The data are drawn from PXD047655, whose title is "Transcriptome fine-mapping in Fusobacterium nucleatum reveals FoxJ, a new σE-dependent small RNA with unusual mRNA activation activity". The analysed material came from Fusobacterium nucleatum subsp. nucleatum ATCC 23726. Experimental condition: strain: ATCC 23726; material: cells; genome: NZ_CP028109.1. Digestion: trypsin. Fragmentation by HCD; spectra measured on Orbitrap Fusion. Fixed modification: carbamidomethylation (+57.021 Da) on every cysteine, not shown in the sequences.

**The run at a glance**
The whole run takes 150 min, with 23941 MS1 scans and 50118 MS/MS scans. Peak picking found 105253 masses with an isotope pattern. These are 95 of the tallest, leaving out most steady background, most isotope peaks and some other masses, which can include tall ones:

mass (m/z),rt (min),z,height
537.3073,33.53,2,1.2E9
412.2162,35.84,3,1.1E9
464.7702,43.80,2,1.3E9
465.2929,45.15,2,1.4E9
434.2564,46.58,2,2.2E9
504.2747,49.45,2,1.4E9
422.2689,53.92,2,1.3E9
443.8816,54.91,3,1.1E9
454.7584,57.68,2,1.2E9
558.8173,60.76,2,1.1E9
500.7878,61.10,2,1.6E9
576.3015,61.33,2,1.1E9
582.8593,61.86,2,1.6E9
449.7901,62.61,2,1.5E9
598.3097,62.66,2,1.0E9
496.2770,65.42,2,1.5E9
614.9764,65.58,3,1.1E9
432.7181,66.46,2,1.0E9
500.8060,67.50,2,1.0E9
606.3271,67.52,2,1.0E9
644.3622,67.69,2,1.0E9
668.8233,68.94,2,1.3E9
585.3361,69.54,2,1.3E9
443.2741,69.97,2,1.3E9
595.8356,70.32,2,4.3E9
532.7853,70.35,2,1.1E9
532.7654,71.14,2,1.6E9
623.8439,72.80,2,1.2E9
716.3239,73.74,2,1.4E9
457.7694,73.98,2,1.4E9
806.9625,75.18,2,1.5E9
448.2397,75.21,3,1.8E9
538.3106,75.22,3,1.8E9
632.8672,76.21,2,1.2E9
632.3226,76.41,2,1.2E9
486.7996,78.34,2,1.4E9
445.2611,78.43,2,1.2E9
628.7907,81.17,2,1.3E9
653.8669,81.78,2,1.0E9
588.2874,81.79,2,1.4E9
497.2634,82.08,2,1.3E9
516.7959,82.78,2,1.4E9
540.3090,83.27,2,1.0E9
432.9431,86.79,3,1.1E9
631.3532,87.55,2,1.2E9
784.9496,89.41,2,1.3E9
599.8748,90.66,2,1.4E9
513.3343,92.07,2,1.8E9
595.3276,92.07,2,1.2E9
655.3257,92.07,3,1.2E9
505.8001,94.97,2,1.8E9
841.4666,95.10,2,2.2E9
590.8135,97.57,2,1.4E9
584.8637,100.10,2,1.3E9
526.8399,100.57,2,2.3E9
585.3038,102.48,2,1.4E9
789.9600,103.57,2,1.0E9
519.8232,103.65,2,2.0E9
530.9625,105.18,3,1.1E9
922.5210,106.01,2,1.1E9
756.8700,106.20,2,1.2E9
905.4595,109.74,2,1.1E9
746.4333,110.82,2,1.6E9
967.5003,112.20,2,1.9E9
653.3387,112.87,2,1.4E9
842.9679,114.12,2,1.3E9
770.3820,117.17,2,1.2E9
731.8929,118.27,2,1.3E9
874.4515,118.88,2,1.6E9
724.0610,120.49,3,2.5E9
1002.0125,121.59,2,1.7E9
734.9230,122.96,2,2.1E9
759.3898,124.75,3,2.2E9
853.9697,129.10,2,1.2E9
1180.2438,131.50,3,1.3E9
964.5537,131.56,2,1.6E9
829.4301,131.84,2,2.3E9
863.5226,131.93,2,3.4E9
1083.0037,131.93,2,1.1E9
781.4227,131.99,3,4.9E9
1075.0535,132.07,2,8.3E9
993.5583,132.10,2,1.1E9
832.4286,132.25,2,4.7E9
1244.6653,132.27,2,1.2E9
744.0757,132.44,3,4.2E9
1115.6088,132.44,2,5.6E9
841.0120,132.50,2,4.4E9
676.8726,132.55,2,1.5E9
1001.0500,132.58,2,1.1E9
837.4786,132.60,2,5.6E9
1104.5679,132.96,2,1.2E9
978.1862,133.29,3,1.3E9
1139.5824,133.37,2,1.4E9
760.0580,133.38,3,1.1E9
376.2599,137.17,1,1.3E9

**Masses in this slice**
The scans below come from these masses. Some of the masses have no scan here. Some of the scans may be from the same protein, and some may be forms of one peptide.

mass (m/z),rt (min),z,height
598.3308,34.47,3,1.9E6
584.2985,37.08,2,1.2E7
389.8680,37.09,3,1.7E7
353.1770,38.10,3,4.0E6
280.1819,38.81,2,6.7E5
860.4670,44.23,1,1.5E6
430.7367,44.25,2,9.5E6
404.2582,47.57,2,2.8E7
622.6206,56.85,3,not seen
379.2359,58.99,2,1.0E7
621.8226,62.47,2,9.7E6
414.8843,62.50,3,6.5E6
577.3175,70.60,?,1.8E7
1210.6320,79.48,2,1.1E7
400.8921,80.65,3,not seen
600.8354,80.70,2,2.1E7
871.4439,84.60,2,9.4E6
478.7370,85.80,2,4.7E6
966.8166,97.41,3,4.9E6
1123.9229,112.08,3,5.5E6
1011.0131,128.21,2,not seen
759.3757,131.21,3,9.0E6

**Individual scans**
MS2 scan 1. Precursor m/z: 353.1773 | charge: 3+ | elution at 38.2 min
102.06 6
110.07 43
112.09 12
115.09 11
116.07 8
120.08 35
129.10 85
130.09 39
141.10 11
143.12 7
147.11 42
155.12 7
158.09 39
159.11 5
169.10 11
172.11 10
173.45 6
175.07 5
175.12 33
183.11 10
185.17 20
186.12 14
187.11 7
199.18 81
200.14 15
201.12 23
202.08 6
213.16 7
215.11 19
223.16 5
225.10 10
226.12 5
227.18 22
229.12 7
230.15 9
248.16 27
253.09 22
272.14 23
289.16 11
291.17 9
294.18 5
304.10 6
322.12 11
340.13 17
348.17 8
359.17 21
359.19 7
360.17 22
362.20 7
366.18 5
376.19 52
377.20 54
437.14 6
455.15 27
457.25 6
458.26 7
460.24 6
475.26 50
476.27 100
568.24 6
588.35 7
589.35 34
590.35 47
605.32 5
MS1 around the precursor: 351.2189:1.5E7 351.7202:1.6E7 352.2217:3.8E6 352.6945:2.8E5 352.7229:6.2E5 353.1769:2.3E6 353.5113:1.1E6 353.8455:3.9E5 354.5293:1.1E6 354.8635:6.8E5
Assigned peaks: 147.11: y1, 248.16: y2, 605.32: y5, 229.12: b2, 568.24: b5, 129.10: y1-H2O, 130.09: y1-NH3, 230.15: y2-H2O, 116.07: y2-NH3^2, 359.19: y3-H2O, 201.12: a2, 322.12: DSH-H2O internal, 340.13: DSH internal, 366.18: HDL internal, 455.15: DSHD internal, 102.06: imm E, 110.07: imm H
Best match: IDSHDLETK - 0.99
From: Translation initiation factor IF-3 (infC, Q8R5Y3)

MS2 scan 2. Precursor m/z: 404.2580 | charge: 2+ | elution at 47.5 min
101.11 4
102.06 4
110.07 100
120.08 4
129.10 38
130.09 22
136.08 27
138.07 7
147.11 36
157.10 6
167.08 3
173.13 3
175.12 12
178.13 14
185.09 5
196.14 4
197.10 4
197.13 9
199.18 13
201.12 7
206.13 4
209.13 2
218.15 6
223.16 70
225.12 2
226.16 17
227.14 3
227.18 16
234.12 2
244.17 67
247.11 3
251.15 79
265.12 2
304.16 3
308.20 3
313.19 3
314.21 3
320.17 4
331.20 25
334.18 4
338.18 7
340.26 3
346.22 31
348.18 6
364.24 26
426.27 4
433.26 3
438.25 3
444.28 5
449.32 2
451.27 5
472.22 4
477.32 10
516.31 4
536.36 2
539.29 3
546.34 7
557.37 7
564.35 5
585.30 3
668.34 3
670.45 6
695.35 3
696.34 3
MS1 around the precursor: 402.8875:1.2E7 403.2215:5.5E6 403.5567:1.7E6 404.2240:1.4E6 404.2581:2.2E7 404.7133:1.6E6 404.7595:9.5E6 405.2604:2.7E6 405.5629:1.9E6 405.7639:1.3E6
Assigned peaks: 147.11: y1, 244.17: y2, 331.20: y3, 444.28: y4, 557.37: y5, 670.45: y6, 251.15: b2, 364.24: b3, 477.32: b4, 564.35: b5, 129.10: y1-H2O, 130.09: y1-NH3, 226.16: y2-H2O, 227.14: y2-NH3, 313.19: y3-H2O, 426.27: y4-H2O, 346.22: b3-H2O, 546.34: b5-H2O, 223.16: a2, 449.32: a4, 536.36: a5, 157.10: SP-CO internal, 167.08: SP-H2O internal, 173.13: LS-CO internal, 185.09: SP internal, 199.18: LI-CO internal, 201.12: LS internal, 227.18: LI internal, 314.21: ILS internal, 340.26: LIL internal, 101.11: imm K, 110.07: imm H
Best match: HLILSPK - 0.99
From: Translation initiation factor IF-3 (infC, Q8R5Y3)

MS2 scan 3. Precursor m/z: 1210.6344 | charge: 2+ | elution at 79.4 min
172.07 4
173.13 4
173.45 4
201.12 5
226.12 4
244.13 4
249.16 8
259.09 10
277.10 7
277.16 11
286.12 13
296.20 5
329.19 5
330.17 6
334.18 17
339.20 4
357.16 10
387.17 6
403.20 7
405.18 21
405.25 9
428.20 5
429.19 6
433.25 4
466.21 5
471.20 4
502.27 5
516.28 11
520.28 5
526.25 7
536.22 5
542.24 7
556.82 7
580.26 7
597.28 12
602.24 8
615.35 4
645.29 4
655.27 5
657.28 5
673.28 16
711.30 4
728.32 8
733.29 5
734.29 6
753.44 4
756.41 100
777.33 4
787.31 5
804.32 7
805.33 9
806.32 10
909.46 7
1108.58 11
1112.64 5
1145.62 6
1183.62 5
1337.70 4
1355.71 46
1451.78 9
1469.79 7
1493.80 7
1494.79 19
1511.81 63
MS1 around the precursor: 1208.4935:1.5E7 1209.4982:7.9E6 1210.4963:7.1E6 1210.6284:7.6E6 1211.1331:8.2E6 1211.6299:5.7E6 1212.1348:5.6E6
Assigned peaks: none made
Best match: none found

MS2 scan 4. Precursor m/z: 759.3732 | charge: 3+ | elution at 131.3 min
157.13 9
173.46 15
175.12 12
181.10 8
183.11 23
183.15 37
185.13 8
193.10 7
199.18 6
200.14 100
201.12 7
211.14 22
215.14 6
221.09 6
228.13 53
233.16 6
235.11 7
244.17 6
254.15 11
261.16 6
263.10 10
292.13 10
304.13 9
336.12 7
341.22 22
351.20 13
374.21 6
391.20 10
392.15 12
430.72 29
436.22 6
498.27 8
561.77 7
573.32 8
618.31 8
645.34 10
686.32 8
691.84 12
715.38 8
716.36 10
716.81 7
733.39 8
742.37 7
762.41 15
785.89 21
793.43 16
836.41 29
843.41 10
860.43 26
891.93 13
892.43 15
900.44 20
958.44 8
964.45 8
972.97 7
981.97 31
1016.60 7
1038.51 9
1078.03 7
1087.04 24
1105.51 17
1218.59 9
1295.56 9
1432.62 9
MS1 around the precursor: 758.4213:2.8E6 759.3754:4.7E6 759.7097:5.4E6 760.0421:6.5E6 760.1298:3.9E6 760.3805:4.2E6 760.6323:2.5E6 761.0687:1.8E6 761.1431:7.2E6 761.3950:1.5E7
Assigned peaks: 351.20: y3, 498.27: y4, 645.34: y5, 1295.56: y10, 1432.62: y11, 716.81: y11^2, 228.13: b2, 341.22: b3, 200.14: a2
Best match: NLLNILYHEEYNDFFGFK - 0.90
From: Helicase C-terminal domain protein (HMPREF0397_1790, D5RF05)

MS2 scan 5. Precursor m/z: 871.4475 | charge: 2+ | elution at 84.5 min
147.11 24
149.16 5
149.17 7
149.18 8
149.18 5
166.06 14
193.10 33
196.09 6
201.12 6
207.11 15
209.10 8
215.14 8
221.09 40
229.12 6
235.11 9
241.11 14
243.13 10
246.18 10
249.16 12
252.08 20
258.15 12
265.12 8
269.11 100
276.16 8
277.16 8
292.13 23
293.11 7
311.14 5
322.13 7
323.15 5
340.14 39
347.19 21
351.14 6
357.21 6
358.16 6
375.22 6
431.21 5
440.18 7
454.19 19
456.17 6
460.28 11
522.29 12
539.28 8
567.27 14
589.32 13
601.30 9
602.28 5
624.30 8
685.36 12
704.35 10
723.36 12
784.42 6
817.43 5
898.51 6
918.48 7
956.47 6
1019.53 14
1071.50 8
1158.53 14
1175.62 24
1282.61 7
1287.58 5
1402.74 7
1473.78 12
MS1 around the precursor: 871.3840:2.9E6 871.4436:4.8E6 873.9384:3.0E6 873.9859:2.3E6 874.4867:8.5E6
Assigned peaks: 147.11: y1, 276.16: y2, 347.19: y3, 460.28: y4, 589.32: y5, 704.35: y6, 817.43: y7, 918.48: y8, 1019.53: y9, 1175.62: y11, 1402.74: y13, 1473.78: y14, 269.11: b2, 340.14: b3, 454.19: b4, 567.27: b5, 624.30: b6, 723.36: b7, 1282.61: b12, 258.15: y2-H2O, 322.13: b3-H2O, 241.11: a2, 539.28: a5, 201.12: VT internal, 209.10: HA internal, 215.14: TL internal, 229.12: LD internal, 243.13: EI internal, 323.15: HAN internal, 358.16: LDE internal, 431.21: TTLD internal
Best match: MHANLGVTTLDEIAEK - 0.99
From: Translation initiation factor IF-3 (infC, Q8R5Y3)

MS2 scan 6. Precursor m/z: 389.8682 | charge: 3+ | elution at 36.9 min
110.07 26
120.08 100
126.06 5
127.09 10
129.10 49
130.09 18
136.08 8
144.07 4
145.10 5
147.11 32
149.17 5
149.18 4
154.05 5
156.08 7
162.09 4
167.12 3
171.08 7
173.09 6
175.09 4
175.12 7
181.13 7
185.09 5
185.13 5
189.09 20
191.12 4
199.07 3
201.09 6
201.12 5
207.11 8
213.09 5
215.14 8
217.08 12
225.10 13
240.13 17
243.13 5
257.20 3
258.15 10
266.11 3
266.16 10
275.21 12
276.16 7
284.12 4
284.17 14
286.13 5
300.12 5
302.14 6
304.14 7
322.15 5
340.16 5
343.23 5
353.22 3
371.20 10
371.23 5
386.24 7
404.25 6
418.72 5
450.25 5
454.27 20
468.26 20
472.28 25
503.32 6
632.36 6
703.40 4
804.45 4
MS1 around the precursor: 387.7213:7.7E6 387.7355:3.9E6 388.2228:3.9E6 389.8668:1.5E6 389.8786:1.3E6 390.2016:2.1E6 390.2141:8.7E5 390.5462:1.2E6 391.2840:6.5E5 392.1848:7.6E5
Assigned peaks: 147.11: y1, 275.21: y2, 404.25: y3, 503.32: y4, 632.36: y5, 703.40: y6, 804.45: y7, 129.10: y1-H2O, 130.09: y1-NH3, 257.20: y2-H2O, 386.24: y3-H2O, 207.11: a2, 284.12: ETA-H2O internal, 302.14: ETA internal, 120.08: imm F
Best match: FSETAEVEKK - 0.99
From: Translation initiation factor IF-3 (infC, Q8R5Y3)

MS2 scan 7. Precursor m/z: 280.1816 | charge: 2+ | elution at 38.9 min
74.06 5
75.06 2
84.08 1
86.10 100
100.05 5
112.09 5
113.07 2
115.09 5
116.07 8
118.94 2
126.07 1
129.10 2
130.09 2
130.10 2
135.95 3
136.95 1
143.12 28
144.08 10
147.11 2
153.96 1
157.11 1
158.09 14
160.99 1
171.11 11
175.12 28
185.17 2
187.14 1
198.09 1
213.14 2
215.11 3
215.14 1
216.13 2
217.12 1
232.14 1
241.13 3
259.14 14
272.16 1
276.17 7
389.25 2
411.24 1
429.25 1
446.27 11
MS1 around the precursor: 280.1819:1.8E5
Assigned peaks: none made
Best match: unknown

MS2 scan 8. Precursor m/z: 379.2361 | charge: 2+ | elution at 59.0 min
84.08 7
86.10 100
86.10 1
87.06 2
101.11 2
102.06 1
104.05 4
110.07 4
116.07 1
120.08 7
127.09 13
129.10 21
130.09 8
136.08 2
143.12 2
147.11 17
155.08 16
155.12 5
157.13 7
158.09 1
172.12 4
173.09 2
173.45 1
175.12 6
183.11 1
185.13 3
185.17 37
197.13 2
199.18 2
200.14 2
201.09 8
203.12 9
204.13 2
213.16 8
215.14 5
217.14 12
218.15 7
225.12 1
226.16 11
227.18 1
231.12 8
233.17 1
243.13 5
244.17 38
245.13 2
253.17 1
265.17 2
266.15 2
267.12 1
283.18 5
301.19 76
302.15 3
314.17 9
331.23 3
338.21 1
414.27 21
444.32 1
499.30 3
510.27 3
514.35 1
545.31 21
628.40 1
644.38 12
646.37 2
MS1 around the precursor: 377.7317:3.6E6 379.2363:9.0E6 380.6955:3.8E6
Assigned peaks: 147.11: y1, 244.17: y2, 301.19: y3, 414.27: y4, 545.31: y5, 644.38: y6, 213.16: b2, 129.10: y1-H2O, 130.09: y1-NH3, 226.16: y2-H2O, 283.18: y3-H2O, 185.17: a2, 127.09: GP-CO internal, 155.08: GP internal, 203.12: VM-CO internal, 217.14: MI-CO internal, 231.12: VM internal, 245.13: MI internal, 302.15: MIG internal, 84.08: imm K-NH3, 86.10: imm L/I, 101.11: imm K, 104.05: imm M
Best match: IVMIGPK - 0.99
From: Helicase C-terminal domain protein (HMPREF0397_1790, D5RF05)

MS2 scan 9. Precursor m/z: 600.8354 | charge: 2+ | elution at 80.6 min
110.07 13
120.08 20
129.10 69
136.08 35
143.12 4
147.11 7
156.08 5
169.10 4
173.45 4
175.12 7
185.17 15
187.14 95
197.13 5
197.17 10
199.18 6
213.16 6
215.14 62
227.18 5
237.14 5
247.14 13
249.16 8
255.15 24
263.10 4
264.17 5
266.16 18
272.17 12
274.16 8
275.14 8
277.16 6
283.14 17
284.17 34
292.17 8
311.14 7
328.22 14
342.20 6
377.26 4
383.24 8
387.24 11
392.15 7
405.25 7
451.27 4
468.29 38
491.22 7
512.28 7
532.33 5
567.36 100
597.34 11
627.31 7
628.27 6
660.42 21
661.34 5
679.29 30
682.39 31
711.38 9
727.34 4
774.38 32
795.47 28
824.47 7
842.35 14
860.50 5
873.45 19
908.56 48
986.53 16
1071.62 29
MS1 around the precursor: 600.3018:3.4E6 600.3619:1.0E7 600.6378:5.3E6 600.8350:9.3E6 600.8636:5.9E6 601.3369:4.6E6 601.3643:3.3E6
Assigned peaks: 147.11: y1, 284.17: y2, 383.24: y3, 512.28: y4, 627.31: y5, 774.38: y6, 873.45: y7, 986.53: y8, 215.14: b2, 328.22: b3, 129.10: y1-H2O, 266.16: y2-H2O, 197.13: b2-H2O, 187.14: a2, 392.15: FDE internal, 491.22: VFDE internal, 110.07: imm H, 120.08: imm F
Best match: TLLVFDEVHK - 0.99
From: Helicase C-terminal domain protein (HMPREF0397_1790, D5RF05)
Probably mixed in: KYLLDVPVPR (2+), giving 175.12: y1, 272.17: y2, 292.17: b2, 405.25: b3, 468.29: y4, 567.36: y5, 682.39: y6, 795.47: y7, 908.56: y8, 1071.62: y9

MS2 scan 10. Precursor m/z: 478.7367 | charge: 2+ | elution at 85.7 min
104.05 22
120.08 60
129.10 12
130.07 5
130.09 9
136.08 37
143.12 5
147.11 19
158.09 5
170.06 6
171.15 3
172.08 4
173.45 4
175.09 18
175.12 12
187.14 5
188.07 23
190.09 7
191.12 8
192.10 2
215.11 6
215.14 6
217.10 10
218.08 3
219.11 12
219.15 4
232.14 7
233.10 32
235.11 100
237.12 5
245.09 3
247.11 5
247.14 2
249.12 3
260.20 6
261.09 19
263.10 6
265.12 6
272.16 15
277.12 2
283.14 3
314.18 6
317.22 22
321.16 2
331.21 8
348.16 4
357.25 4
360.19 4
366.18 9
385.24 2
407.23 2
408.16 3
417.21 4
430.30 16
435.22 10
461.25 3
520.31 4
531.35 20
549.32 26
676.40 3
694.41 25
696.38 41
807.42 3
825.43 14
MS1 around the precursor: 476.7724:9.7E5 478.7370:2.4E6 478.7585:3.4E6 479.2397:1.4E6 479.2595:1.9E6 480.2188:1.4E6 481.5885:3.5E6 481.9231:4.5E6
Assigned peaks: 175.12: y1, 232.14: y2, 331.21: y3, 549.32: y5, 696.38: y6, 825.43: y7, 261.09: b2, 408.16: b3, 158.09: y1-NH3, 215.11: y2-NH3, 314.18: y3-NH3, 461.25: y4-NH3, 807.42: y7-H2O, 233.10: a2, 348.16: EFA internal, 366.18: FAF internal, 104.05: imm M, 120.08: imm F
Best match: MEFAFVGR - 0.99
From: Probable GTP-binding protein EngB (engB, Q8RHK1)

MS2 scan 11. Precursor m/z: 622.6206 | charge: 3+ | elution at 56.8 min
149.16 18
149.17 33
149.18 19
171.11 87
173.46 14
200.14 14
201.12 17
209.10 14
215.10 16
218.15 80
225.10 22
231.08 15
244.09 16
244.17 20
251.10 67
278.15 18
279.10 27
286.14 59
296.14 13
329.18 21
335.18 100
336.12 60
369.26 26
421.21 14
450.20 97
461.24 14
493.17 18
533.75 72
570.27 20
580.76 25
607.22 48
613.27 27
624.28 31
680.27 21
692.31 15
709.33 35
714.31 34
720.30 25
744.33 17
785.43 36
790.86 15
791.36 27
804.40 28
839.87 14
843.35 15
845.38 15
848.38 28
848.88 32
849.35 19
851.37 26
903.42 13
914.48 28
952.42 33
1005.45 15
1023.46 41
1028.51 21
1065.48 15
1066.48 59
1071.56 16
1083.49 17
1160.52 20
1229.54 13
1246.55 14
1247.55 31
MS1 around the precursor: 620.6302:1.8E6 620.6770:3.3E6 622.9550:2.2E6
Assigned peaks: none made
Best match: unassigned
Some peaks fit a peptide that may have been co-isolated: RVLPGFDENAK (2+), giving 218.15: y2, 369.26: b3, 461.24: y4, 785.43: b7, 914.48: b8, 1028.51: b9

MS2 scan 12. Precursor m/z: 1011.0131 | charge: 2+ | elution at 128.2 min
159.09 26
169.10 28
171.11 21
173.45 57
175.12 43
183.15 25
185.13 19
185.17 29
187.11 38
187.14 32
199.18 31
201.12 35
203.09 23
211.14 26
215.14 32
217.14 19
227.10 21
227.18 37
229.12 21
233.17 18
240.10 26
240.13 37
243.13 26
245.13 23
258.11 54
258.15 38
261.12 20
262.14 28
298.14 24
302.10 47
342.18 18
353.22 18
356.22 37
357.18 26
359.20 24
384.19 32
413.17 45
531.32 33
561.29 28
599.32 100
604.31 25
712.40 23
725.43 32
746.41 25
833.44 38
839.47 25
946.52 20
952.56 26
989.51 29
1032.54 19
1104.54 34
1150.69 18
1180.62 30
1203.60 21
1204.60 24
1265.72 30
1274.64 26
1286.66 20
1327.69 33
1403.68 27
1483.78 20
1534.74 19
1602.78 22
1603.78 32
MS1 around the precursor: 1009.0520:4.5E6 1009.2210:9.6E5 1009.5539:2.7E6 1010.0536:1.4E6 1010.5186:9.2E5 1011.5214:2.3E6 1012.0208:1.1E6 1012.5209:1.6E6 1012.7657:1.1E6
Assigned peaks: 262.14: y2, 531.32: y5, 746.41: y7, 833.44: y8, 946.52: y9, 1180.62: y11, 1327.69: y12, 1483.78: y14, 258.11: b3-H2O, 357.18: b4-H2O
Best match: TSSVYGVFSFLSSQGLVDK - 0.90
From: Helicase C-terminal domain protein (HMPREF0397_1790, D5RF05)

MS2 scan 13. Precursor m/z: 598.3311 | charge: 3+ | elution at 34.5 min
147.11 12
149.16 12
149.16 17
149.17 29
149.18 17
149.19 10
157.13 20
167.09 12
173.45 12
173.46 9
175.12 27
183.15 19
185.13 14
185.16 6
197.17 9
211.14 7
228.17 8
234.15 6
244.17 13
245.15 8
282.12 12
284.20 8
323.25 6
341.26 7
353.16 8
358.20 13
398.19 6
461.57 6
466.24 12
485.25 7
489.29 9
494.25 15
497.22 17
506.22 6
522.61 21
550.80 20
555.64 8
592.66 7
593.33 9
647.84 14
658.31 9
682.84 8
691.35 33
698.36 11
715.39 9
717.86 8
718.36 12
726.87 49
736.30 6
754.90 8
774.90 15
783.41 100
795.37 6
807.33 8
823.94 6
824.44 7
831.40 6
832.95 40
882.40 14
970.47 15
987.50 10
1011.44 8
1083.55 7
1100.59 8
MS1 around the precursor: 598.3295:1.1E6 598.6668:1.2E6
Assigned peaks: none made
Best match: unknown

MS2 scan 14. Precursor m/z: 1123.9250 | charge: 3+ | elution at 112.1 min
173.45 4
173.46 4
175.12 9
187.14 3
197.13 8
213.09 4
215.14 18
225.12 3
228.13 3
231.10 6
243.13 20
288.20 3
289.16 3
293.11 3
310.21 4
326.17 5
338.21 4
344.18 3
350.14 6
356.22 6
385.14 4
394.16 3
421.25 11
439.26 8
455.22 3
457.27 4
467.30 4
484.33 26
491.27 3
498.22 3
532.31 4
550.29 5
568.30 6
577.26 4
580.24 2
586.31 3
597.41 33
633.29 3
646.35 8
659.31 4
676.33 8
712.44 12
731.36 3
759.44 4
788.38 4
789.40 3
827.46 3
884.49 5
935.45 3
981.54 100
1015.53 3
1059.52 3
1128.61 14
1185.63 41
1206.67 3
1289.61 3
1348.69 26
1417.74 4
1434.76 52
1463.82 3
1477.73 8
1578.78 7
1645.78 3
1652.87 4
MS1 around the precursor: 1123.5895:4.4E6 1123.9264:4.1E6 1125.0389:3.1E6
Assigned peaks: none made
Best match: none found

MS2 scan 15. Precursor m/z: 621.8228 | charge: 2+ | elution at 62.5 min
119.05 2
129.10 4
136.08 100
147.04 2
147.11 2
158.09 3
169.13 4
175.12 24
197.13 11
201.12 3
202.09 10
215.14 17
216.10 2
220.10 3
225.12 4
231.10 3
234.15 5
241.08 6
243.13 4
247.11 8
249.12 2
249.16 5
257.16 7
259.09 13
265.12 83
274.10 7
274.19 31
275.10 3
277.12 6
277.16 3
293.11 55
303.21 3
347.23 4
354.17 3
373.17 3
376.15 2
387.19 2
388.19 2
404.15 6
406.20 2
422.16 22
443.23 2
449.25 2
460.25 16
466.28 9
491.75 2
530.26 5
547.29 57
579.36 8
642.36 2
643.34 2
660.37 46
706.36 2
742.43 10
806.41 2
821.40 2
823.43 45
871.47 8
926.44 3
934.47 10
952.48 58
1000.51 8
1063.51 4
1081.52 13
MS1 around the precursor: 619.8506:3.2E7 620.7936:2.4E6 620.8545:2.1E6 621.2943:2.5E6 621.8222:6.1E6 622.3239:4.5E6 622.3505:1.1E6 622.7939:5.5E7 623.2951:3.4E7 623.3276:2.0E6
Assigned peaks: 175.12: y1, 303.21: y2, 466.28: y3, 579.36: y4, 742.43: y5, 871.47: y6, 1000.51: y7, 243.13: b2, 158.09: y1-NH3, 449.25: y3-NH3, 491.75: y7-H2O^2, 225.12: b2-H2O, 354.17: b3-H2O, 215.14: a2, 388.19: EYI-H2O internal, 404.15: EEY-H2O internal, 406.20: EYI internal, 422.16: EEY internal, 136.08: imm Y
Best match: ELEEYIYKR - 0.99
From: Helicase C-terminal domain protein (HMPREF0397_1790, D5RF05)

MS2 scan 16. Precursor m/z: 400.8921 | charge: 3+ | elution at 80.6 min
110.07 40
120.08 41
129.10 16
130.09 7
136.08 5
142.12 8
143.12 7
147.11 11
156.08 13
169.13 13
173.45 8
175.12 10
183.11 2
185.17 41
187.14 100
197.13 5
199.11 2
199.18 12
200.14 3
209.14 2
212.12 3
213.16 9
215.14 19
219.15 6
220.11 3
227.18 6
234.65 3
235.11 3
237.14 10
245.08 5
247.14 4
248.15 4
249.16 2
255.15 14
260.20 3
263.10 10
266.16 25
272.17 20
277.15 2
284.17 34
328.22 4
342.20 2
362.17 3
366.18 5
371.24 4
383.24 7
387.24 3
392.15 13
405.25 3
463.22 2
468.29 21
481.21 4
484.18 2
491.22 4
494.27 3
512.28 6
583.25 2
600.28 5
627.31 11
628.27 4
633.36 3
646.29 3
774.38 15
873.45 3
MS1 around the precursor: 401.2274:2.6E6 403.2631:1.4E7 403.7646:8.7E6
Same neutral mass as scan 9, in a different charge state and at about the same time. Recurring here: that scan's b3, y1, y2, y3, y4, y5, y6 and y7.
Assigned peaks: 147.11: y1, 284.17: y2, 383.24: y3, 512.28: y4, 627.31: y5, 774.38: y6, 873.45: y7, 215.14: b2, 328.22: b3, 129.10: y1-H2O, 130.09: y1-NH3, 266.16: y2-H2O, 494.27: y4-H2O, 197.13: b2-H2O, 187.14: a2, 185.17: LV-CO internal, 199.18: LL-CO internal, 209.14: VH-CO internal, 213.16: LV internal, 219.15: VF-CO internal, 227.18: LL internal, 235.11: FD-CO internal, 237.14: VH internal, 245.08: DE internal, 247.14: VF internal, 263.10: FD internal, 362.17: VFD internal, 366.18: EVH internal, 392.15: FDE internal, 481.21: DEVH internal, 491.22: VFDE internal, 110.07: imm H, 120.08: imm F
Best match: TLLVFDEVHK - 0.99
From: Helicase C-terminal domain protein (HMPREF0397_1790, D5RF05)
Probably mixed in: KYLLDVPVPR (3+), giving 175.12: y1, 272.17: y2, 371.24: y3, 405.25: b3, 468.29: y4, 633.36: b5

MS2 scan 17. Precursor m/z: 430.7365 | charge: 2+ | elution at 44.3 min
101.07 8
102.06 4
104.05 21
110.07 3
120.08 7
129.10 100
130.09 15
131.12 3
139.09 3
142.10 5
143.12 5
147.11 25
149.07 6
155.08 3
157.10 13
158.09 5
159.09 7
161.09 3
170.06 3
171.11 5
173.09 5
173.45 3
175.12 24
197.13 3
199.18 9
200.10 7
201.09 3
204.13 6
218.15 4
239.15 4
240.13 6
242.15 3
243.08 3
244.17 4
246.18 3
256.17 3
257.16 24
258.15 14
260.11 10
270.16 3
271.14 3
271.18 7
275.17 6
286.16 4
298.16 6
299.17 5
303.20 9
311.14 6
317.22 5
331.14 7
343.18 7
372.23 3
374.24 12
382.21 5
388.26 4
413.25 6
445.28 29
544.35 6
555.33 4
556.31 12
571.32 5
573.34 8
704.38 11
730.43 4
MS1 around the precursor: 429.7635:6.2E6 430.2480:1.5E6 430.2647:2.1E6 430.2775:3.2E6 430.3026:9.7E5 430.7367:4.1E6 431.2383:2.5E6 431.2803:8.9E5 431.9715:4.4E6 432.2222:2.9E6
Assigned peaks: 147.11: y1, 246.18: y2, 303.20: y3, 374.24: y4, 445.28: y5, 573.34: y6, 704.38: y7, 157.10: b2, 130.09: y1-NH3, 556.31: y6-NH3, 139.09: b2-H2O, 129.10: a2, 200.10: QA internal, 260.11: MQ internal, 271.14: QAA internal, 299.17: AAGV internal, 331.14: MQA internal, 101.07: imm Q, 104.05: imm M
Best match: GVMQAAGVK - 0.99
From: RNA-binding protein KhpA (khpA, D5RFY4)

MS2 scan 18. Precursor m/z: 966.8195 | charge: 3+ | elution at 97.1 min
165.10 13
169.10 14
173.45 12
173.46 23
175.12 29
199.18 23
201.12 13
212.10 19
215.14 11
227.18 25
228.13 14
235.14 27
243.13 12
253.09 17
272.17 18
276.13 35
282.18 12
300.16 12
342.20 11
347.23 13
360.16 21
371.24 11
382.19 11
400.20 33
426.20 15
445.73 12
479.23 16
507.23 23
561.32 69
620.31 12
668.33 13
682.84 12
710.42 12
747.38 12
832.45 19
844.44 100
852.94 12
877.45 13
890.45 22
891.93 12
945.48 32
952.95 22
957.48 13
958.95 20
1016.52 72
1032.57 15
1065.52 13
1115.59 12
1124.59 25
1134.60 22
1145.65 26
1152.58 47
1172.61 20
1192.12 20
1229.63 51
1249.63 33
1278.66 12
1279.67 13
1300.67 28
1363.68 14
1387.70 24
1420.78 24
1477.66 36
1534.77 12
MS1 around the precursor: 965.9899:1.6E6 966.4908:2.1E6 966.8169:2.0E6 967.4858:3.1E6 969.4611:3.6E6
Assigned peaks: none made
Best match: not identified

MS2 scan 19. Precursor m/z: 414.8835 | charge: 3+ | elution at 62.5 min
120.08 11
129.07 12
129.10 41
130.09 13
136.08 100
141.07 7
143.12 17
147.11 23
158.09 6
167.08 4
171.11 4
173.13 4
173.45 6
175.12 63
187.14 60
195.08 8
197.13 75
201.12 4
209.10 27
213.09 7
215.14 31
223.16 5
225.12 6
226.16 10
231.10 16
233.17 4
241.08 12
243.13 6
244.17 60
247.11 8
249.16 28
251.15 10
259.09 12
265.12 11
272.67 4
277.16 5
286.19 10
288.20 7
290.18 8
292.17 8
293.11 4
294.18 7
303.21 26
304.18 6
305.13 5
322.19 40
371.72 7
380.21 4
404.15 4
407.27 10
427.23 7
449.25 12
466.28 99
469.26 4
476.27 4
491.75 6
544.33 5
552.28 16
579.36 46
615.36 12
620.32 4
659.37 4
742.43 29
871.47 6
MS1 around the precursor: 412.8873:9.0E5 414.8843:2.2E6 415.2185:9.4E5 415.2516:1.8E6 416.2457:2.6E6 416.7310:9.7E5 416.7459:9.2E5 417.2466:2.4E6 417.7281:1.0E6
The same neutral mass as scan 15, at another charge and at about the same time. Recurring here: that scan's b2, y1, y2, y3, y4, y5 and y6.
Assigned peaks: 175.12: y1, 303.21: y2, 466.28: y3, 579.36: y4, 290.18: y4^2, 742.43: y5, 371.72: y5^2, 871.47: y6, 243.13: b2, 158.09: y1-NH3, 286.19: y2-NH3, 449.25: y3-NH3, 427.23: y6-H2O^2, 491.75: y7-H2O^2, 225.12: b2-H2O, 215.14: a2, 231.10: EE-CO internal, 241.08: EE-H2O internal, 249.16: YI-CO internal, 259.09: EE internal, 265.12: EY-CO internal, 277.16: YI internal, 292.17: YK internal, 293.11: EY internal, 136.08: imm Y
Best match: ELEEYIYKR - 0.99
From: Helicase C-terminal domain protein (HMPREF0397_1790, D5RF05)

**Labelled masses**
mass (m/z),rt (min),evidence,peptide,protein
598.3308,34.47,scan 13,unlabelled,-
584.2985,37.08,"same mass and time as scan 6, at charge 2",FSETAEVEKK,infC
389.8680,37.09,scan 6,FSETAEVEKK,infC
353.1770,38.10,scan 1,IDSHDLETK,infC
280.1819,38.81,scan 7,unlabelled,-
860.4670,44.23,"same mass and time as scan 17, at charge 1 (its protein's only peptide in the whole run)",GVMQAAGVK,khpA (rests on one peptide)
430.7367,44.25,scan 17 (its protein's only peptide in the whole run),GVMQAAGVK,khpA (rests on one peptide)
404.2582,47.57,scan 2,HLILSPK,infC
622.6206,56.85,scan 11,unlabelled,-
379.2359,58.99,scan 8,IVMIGPK,Helicase C-terminal domain protein (D5RF05)
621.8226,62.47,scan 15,ELEEYIYKR,Helicase C-terminal domain protein (D5RF05)
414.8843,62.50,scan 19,ELEEYIYKR,Helicase C-terminal domain protein (D5RF05)
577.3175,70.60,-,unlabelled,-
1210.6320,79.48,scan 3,unlabelled,-
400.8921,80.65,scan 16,TLLVFDEVHK,Helicase C-terminal domain protein (D5RF05)
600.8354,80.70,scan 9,TLLVFDEVHK,Helicase C-terminal domain protein (D5RF05)
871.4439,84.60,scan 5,MHANLGVTTLDEIAEK,infC
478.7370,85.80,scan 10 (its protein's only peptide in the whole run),MEFAFVGR,engB (rests on one peptide)
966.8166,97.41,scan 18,unlabelled,-
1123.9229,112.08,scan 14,unlabelled,-
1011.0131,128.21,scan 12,TSSVYGVFSFLSSQGLVDK,Helicase C-terminal domain protein (D5RF05)
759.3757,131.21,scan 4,NLLNILYHEEYNDFFGFK,Helicase C-terminal domain protein (D5RF05)

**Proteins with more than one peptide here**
- Scans 1, 2, 5 and 6: 4 peptides of Translation initiation factor IF-3 (infC, Q8R5Y3). These scans cover residues 113-121, 147-172 and 179-185 of its 188 residues.
- Scans 4, 8, 9, 12, 15, 16 and 19: 5 peptides of Helicase C-terminal domain protein (HMPREF0397_1790, D5RF05). These scans cover residues 83-91, 159-184, 255-264 and 303-320 of its 628 residues.